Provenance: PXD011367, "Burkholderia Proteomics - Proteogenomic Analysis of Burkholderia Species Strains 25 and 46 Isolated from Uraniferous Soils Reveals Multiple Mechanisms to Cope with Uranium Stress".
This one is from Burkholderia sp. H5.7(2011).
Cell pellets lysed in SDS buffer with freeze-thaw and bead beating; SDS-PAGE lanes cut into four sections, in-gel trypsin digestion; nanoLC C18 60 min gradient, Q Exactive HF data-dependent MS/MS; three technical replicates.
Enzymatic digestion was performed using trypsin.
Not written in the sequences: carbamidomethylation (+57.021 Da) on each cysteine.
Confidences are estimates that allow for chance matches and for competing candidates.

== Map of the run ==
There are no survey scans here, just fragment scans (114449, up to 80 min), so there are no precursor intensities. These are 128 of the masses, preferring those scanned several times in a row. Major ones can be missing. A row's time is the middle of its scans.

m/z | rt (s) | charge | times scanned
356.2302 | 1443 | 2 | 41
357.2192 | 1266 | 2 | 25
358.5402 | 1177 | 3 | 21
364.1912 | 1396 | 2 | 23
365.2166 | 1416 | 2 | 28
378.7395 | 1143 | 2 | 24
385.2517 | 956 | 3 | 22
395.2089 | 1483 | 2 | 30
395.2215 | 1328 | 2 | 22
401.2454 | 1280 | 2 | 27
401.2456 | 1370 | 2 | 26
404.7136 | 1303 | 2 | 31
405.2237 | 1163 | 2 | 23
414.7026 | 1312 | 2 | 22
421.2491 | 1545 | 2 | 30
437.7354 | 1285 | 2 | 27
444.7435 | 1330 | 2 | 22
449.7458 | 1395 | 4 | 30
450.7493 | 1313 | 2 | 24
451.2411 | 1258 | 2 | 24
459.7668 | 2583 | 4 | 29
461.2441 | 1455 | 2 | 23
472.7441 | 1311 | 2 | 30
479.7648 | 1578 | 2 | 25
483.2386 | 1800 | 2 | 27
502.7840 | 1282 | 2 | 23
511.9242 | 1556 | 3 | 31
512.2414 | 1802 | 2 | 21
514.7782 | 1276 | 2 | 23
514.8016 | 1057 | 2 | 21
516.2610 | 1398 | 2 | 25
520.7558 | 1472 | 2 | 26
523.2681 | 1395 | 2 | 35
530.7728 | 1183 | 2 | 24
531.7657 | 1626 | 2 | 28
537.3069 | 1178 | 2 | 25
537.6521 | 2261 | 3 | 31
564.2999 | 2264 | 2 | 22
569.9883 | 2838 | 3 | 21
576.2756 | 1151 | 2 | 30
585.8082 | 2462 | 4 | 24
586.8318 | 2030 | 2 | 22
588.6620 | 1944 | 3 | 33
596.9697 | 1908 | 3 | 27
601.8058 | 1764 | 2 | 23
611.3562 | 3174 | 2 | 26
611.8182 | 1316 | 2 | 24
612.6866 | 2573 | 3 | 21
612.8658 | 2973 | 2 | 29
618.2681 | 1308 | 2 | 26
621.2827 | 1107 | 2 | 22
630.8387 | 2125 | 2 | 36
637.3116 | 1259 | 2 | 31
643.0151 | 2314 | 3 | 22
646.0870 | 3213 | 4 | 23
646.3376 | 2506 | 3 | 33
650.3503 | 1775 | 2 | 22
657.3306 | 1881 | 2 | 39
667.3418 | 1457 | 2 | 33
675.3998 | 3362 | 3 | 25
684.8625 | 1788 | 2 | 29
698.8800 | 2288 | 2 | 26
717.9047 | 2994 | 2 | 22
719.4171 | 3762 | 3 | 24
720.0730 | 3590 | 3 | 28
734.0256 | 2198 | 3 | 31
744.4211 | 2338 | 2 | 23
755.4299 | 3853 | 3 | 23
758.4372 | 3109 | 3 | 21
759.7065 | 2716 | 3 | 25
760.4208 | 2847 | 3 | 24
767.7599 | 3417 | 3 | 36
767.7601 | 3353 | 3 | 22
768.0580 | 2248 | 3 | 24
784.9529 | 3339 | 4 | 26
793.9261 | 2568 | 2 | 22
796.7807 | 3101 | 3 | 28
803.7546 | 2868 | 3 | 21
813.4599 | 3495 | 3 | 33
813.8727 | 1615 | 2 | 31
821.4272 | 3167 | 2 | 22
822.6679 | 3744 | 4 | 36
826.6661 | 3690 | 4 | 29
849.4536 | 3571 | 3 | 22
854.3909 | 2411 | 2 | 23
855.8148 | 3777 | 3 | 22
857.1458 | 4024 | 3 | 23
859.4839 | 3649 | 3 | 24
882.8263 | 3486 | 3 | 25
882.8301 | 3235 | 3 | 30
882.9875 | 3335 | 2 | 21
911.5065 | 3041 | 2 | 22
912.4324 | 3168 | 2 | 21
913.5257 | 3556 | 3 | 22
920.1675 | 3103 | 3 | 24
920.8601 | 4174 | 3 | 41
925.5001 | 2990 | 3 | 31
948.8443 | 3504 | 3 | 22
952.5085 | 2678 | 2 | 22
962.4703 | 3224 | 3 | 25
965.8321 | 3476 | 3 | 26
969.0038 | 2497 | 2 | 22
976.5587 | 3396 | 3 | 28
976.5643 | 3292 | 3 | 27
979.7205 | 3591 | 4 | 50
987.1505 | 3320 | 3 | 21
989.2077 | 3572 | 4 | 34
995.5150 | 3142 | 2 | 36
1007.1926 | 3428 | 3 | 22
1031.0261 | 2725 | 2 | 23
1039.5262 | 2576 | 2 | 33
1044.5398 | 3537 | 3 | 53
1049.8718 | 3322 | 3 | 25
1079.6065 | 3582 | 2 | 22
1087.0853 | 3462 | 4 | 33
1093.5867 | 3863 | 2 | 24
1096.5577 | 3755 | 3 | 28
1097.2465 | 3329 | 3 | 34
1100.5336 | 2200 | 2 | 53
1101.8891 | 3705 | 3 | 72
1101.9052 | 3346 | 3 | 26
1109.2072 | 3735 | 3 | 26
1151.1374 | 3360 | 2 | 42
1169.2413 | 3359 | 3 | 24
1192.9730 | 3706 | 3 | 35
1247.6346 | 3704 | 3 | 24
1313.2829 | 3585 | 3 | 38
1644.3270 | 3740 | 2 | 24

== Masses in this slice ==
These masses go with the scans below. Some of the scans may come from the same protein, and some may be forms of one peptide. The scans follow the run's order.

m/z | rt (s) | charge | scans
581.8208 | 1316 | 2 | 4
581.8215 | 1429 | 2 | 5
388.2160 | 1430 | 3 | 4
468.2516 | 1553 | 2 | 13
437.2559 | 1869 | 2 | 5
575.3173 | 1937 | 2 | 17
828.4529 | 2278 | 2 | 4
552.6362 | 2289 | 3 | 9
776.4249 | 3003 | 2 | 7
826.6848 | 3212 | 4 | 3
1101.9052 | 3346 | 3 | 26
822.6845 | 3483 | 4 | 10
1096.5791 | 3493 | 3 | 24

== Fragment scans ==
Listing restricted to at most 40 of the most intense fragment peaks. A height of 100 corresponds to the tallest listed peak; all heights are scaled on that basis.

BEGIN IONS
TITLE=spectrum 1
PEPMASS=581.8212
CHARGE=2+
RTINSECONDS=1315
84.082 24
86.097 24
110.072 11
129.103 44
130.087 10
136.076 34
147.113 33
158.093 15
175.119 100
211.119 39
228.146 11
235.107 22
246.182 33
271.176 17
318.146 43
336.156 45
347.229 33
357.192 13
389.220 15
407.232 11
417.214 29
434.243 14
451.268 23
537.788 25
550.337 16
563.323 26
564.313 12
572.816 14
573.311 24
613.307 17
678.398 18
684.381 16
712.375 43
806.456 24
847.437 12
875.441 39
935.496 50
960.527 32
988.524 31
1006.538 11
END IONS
Ranked matches: {"AREQQVYLR": "99%"}
Ions assigned:
175.119: y1
935.496: y7
712.375: b6
875.441: b7
211.119: b2-17
136.076: Imm-Y
960.527: a8
988.524: b8
537.788: y8-17(2+)
86.097: Imm-L/I
806.456: y6
573.311: parent-17(2+)
451.268: y3
678.398: y5
613.307: b5
271.176: y2-17
550.337: y4
684.381: a6
158.093: y1-17
434.243: y3-17
572.816: parent-18(2+)
357.192: b3
228.146: b2

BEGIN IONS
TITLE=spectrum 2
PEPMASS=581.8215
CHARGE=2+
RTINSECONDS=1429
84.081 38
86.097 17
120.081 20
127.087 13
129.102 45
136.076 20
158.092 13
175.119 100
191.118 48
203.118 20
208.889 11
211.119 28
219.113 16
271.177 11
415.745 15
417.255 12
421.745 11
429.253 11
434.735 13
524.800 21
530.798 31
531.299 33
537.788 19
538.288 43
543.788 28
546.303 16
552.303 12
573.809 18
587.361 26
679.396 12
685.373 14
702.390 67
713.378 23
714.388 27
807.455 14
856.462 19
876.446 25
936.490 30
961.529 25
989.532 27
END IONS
Ranked matches: {"AREQQVYLR": "90%"}
Ions assigned:
175.119: y1
211.119: b2-17
136.076: Imm-Y
537.788: y8-17(2+)
86.097: Imm-L/I
546.303: y8(2+)
158.092: y1-17
271.177: y2-17

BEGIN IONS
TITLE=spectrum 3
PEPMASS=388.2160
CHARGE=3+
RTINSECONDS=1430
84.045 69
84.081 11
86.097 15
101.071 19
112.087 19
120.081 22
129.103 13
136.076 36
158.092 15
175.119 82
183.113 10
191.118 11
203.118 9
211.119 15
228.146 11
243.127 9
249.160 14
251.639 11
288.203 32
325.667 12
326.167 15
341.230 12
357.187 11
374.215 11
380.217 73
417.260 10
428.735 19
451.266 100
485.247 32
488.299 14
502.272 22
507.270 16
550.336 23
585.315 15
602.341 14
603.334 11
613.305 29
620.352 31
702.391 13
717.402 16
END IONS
Same neutral mass as scan 1, at another charge, but 2 min later. Shared peaks include scan 1's b2, b3, b5, y1, y3 and y4.
Ranked matches: {"AREQQVYLR": "99%"}
Ions assigned:
451.266: y3
175.119: y1
84.045: Imm-E-18
136.076: Imm-Y
288.203: y2
485.247: b4
613.305: b5
550.336: y4
112.087: Imm-R-17
101.071: Imm-Q
211.119: b2-17
158.092: y1-17
86.097: Imm-L/I
228.146: b2
357.187: b3
243.127: b4(2+)

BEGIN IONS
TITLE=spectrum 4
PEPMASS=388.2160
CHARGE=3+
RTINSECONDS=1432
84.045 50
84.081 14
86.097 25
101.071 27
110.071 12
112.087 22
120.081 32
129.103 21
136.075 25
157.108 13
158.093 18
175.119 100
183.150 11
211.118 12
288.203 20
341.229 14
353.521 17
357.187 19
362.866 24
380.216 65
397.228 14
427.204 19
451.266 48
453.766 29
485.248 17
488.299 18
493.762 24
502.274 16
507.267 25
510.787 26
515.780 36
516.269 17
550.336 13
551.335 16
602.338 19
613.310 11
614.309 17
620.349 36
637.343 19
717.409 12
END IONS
The same precursor as scan 3 and at about the same time. Recurring here: that scan's b3, b4, b5, y1, y2, y3 and y4.
Ranked matches: {"AREQQVYLR": "99%"}
Ions assigned:
175.119: y1
84.045: Imm-E-18
451.266: y3
101.071: Imm-Q
136.075: Imm-Y
86.097: Imm-L/I
112.087: Imm-R-17
288.203: y2
357.187: b3
158.093: y1-17
485.248: b4
157.108: y1-18
550.336: y4
211.118: b2-17
613.310: b5

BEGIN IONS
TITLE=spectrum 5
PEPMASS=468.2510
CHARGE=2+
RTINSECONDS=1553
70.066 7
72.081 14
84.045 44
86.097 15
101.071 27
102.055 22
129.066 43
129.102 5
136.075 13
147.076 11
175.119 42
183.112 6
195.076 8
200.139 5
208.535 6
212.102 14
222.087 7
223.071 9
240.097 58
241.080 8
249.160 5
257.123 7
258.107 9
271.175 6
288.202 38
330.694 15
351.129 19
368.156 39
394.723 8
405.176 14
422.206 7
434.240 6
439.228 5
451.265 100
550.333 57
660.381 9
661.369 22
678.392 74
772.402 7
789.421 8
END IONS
Relative to scan 3, the neutral mass is about 227.14 Da lighter. The peaks in common include scan 3's y1, y2, y3 and y4. Moved by the same mass: scan 3's b4 to 258.107 (b2 here).
Ranked matches: {"EQQVYLR": "99%"}
Ions assigned:
451.265: y3
678.392: y5
240.097: b2-18
550.333: y4
84.045: Imm-E-18
175.119: y1
368.156: b3-18
288.202: y2
101.071: Imm-Q
102.055: a1
661.369: y5-17
86.097: Imm-L/I
72.081: Imm-V
136.075: Imm-Y
258.107: b2
241.080: b2-17
789.421: y6-17
257.123: int QQ
271.175: y2-17
434.240: y3-17

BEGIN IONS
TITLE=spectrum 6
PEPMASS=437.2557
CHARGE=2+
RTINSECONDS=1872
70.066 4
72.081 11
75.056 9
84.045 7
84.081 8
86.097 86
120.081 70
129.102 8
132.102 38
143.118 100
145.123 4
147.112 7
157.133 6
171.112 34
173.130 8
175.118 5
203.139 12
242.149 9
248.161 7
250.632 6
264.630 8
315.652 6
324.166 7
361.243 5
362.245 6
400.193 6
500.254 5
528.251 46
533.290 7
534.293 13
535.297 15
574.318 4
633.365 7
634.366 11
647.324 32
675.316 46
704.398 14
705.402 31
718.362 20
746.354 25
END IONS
Ranked matches: {"GIAVGDLTK": "99%"}
Ions assigned:
143.118: a2
86.097: Imm-L/I
171.112: b2
72.081: Imm-V
242.149: b3
129.102: y1-18
84.081: Imm-K-17
248.161: y2
147.112: y1
533.290: y5
361.243: y3

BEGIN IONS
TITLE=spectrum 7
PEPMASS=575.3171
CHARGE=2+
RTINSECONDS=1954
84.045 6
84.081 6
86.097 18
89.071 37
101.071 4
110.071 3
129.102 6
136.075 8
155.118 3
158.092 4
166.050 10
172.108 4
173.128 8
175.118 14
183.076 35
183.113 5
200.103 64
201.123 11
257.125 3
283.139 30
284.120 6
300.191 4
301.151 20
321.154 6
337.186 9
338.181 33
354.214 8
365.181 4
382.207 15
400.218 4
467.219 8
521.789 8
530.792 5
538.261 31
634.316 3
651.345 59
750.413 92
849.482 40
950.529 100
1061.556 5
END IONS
Ranked matches: {"AQTVVLAEYR": "99%"}
Ions assigned:
950.529: y8
750.413: y6
200.103: b2
651.345: y5
849.482: y7
183.076: b2-17
338.181: y2
538.261: y4
283.139: b3-18
301.151: b3
86.097: Imm-L/I
382.207: b4-18
175.118: y1
201.123: int TV
173.128: int TV-28
136.075: Imm-Y
321.154: y2-17
284.120: b3-17
84.045: Imm-E-18
1061.556: y9-17
183.113: int TV-18
530.792: y9-18(2+)
300.191: int TVV
158.092: y1-17
400.218: b4
172.108: a2
101.071: Imm-Q
634.316: y5-17

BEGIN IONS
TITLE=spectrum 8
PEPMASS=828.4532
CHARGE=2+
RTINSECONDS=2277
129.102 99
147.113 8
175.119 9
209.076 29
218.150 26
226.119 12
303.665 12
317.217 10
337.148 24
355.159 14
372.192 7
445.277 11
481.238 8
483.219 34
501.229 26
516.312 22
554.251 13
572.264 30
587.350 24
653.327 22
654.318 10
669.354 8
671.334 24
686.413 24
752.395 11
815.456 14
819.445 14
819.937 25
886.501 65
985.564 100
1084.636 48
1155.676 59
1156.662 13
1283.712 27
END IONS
Ranked matches: {"EDKQAVVAEVAAQVAK": "99%"}
Ions assigned:
985.564: y10
129.102: y1-18
886.501: y9
1155.676: y12
1084.636: y11
483.219: b4-18
572.264: b5
1283.712: y13
501.229: b4
218.150: y2
819.937: parent-17(2+)
686.413: y7
671.334: b6
587.350: y6
516.312: y5
653.327: b6-18
815.456: y8
819.445: parent-18(2+)
355.159: b3-18
554.251: b5-18
752.395: b7-18
445.277: y4
317.217: y3
654.318: b6-17
147.113: y1

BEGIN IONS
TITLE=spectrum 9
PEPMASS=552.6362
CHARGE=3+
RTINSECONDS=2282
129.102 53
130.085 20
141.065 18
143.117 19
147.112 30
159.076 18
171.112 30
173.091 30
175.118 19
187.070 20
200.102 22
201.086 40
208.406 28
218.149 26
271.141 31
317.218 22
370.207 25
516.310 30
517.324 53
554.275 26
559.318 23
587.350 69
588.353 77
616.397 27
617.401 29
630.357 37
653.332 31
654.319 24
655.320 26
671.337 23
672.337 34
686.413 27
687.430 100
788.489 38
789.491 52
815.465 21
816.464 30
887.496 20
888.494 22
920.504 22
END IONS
The same neutral mass as scan 8, in a different charge state and at about the same time. The peaks in common include scan 8's b6, y1, y2, y3, y5, y6, y7 and y8.
Ranked matches: {"EDKQAVVAEVAAQVAK": "99%"}
Ions assigned:
587.350: y6
129.102: y1-18
653.332: b6-18
271.141: int AAQ
516.310: y5
147.112: y1
686.413: y7
218.149: y2
370.207: int VAAQ
654.319: b6-17
671.337: b6
317.218: y3
815.465: y8
130.085: y1-17

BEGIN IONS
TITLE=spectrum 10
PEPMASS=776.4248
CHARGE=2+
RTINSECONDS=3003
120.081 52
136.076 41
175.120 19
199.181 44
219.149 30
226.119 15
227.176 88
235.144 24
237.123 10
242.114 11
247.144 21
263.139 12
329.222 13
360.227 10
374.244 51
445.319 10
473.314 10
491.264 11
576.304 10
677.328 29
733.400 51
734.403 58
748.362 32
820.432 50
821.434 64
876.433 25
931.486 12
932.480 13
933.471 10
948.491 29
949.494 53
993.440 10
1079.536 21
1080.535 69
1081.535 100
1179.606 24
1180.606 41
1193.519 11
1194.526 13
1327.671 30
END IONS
Ranked matches: {"LLFVMQSPVSGFAR": "90%"}
Ions assigned:
227.176: b2
120.081: Imm-F
733.400: y7
374.244: b3
820.432: y8
199.181: a2
948.491: y9
1079.536: y10
175.120: y1
445.319: a4
473.314: b4
360.227: int LFV

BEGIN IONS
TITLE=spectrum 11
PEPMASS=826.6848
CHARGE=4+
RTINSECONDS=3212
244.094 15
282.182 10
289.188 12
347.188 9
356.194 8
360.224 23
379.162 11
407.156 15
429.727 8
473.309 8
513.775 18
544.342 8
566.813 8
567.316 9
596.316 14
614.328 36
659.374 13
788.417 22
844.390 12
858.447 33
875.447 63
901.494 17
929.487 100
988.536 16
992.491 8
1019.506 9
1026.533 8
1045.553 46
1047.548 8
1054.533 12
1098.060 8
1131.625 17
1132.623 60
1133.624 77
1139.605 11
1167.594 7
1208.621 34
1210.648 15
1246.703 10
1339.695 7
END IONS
Ranked matches: {"RAVEGTPFAPLAEQM(+15.99)TGPLIYGISEDAIAAAK": "99%"}
Ions assigned:
929.487: b9
875.447: y9
1045.553: y11
614.328: b6
1208.621: y12
858.447: b8
360.224: y4
788.417: y8
513.775: b10(2+)
901.494: a9
988.536: y10
1210.648: b12
596.316: b6-18
659.374: y7
289.188: y3
282.182: int APL
347.188: b7-18(2+)
356.194: b7(2+)
429.727: b8(2+)
1026.533: b10
544.342: y6
473.309: y5
1339.695: b13

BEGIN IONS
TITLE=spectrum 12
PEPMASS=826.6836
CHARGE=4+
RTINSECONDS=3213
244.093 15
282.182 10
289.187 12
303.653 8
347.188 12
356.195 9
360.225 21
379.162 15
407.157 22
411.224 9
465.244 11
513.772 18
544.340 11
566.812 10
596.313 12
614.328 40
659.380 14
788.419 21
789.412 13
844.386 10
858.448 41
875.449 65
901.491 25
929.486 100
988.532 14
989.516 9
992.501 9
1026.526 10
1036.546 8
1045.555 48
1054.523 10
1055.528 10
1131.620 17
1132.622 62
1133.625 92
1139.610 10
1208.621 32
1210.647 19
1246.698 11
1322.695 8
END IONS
Same precursor as scan 11 and at about the same time. The peaks in common include that scan's y4, y6, y7, y8, y9, y10, y11 and y12.
Ranked matches: {"RAVEGTPFAPLAEQM(+15.99)TGPLIYGISEDAIAAAK": "99%"}
Ions assigned:
929.486: b9
875.449: y9
1045.555: y11
858.448: b8
614.328: b6
1208.621: y12
901.491: a9
360.225: y4
788.419: y8
1210.647: b12
513.772: b10(2+)
659.380: y7
988.532: y10
347.188: b7-18(2+)
289.187: y3
596.313: b6-18
465.244: b9(2+)
544.340: y6
1026.526: b10
282.182: int APL
1139.610: b11
411.224: int PLAE
356.195: b7(2+)

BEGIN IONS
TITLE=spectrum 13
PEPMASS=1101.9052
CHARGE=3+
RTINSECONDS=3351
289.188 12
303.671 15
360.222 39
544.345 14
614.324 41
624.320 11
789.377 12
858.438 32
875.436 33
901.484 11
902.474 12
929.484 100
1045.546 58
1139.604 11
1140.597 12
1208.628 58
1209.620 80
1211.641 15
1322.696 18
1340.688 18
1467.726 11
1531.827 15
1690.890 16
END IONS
The same neutral mass as scan 12, in a different charge state, but 2 min later. The peaks in common include that scan's b9, b11, y3, y4, y6, y9, y11 and y12.
Ranked matches: {"RAVEGTPFAPLAEQM(+15.99)TGPLIYGISEDAIAAAK": "90%"}
Ions assigned:
929.484: b9
1045.546: y11
1208.628: y12
614.324: b6
360.222: y4
875.436: y9
858.438: b8
1322.696: b13-17
1531.827: y15
544.345: y6
289.188: y3
901.484: a9
1467.726: b14
1139.604: b11

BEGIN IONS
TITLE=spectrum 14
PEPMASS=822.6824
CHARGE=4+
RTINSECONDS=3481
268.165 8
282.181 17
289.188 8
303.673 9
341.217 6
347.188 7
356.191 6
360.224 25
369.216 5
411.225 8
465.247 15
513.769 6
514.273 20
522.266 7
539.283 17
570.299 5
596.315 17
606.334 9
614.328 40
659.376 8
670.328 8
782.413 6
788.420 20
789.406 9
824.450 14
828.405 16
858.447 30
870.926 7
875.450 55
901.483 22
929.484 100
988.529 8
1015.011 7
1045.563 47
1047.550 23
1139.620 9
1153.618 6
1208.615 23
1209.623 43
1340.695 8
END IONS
Compared with scan 13, the neutral mass is about 15.99 Da lighter. The peaks in common include scan 13's b8, b9, b11, y3, y4, y9, y11 and y12.
Ranked matches: {"RAVEGTPFAPLAEQMTGPLIYGISEDAIAAAK": "90%"}
Ions assigned:
929.484: b9
875.450: y9
1045.563: y11
614.328: b6
858.447: b8
360.224: y4
1208.615: y12
901.483: a9
514.273: y11-18(2+)
788.420: y8
596.315: b6-18
539.283: int PLAEQ
282.181: int APL
465.247: b9(2+)
1139.620: b11
659.376: y7
289.188: y3
268.165: int GPL
988.529: y10
411.225: int PLAE
347.188: b7-18(2+)
356.191: b7(2+)
513.769: b10(2+)
369.216: int TGPL

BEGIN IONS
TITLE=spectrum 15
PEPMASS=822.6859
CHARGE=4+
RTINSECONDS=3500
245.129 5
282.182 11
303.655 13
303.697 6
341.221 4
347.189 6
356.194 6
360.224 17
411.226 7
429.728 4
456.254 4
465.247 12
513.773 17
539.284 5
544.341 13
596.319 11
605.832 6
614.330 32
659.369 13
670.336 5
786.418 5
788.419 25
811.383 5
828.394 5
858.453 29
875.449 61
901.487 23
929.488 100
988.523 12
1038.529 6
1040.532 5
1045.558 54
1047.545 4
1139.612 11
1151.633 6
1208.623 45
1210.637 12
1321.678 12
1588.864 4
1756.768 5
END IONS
Same precursor as scan 14 and at about the same time. Recurring here: that scan's b11, y4, y7, y8, y9, y10, y11 and y12.
Ranked matches: {"RAVEGTPFAPLAEQMTGPLIYGISEDAIAAAK": "99%"}
Ions assigned:
929.488: b9
875.449: y9
1045.558: y11
1208.623: y12
614.330: b6
858.453: b8
788.419: y8
901.487: a9
513.773: b10(2+)
360.224: y4
544.341: y6
659.369: y7
1321.678: y13
1210.637: b12
988.523: y10
465.247: b9(2+)
1139.612: b11
282.182: int APL
596.319: b6-18
411.226: int PLAE
605.832: b12(2+)
347.189: b7-18(2+)
356.194: b7(2+)
539.284: int PLAEQ
245.129: int PF
1040.532: b20(2+)
786.418: y16-17(2+)
429.728: b8(2+)
1588.864: y16
456.254: b4

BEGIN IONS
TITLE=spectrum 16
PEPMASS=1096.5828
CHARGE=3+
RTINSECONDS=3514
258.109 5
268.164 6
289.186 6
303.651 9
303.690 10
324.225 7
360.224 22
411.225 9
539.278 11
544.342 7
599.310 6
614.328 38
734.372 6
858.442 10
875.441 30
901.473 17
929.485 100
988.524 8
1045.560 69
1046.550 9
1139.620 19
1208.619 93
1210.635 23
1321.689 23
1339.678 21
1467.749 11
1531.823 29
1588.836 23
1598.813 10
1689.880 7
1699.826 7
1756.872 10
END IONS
Same neutral mass as scan 15, at another charge and at about the same time. The peaks in common include scan 15's y4, y6, y9, y10, y11, y12, y13 and y16.
Ranked matches: {"RAVEGTPFAPLAEQMTGPLIYGISEDAIAAAK": "99%"}
Ions assigned:
929.485: b9
1208.619: y12
1045.560: y11
614.328: b6
875.441: y9
1531.823: y15
1588.836: y16
1321.689: y13
1210.635: b12
360.224: y4
1339.678: b13
1139.620: b11
539.278: int PLAEQ
1467.749: b14
1756.872: b17
858.442: b8
1598.813: b15
988.524: y10
1699.826: b16
544.342: y6
1689.880: y17
324.225: int PLI
734.372: b14(2+)
268.164: int GPL
289.186: y3
258.109: int EQ

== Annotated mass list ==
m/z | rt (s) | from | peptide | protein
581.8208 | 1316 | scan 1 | AREQQVYLR | rplJ
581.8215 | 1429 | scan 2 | AREQQVYLR | rplJ
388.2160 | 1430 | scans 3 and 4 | AREQQVYLR | rplJ
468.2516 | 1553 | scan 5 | EQQVYLR | rplJ
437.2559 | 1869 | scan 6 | GIAVGDLTK | rplJ
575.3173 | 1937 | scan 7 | AQTVVLAEYR | rplJ
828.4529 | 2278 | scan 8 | EDKQAVVAEVAAQVAK | rplJ
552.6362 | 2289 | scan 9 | EDKQAVVAEVAAQVAK | rplJ
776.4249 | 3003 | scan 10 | LLFVMQSPVSGFAR | rplJ
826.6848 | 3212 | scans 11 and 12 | RAVEGTPFAPLAEQM(+15.99)TGPLIYGISEDAIAAAK | rplJ
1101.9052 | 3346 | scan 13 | RAVEGTPFAPLAEQM(+15.99)TGPLIYGISEDAIAAAK | rplJ
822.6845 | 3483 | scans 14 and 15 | RAVEGTPFAPLAEQMTGPLIYGISEDAIAAAK | rplJ
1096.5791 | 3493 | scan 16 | RAVEGTPFAPLAEQMTGPLIYGISEDAIAAAK | rplJ

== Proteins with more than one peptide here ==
- Scans 1, 2, 3, 4, 5, 6, 7, 8, 9, 10, 11, 12, 13, 14, 15 and 16: 7 peptides of Large ribosomal subunit protein uL10 (rplJ, A0AB74D499, Burkholderia ubonensis). These scans cover residues 6-40, 45-53, 62-93 and 138-151 of its 165 residues.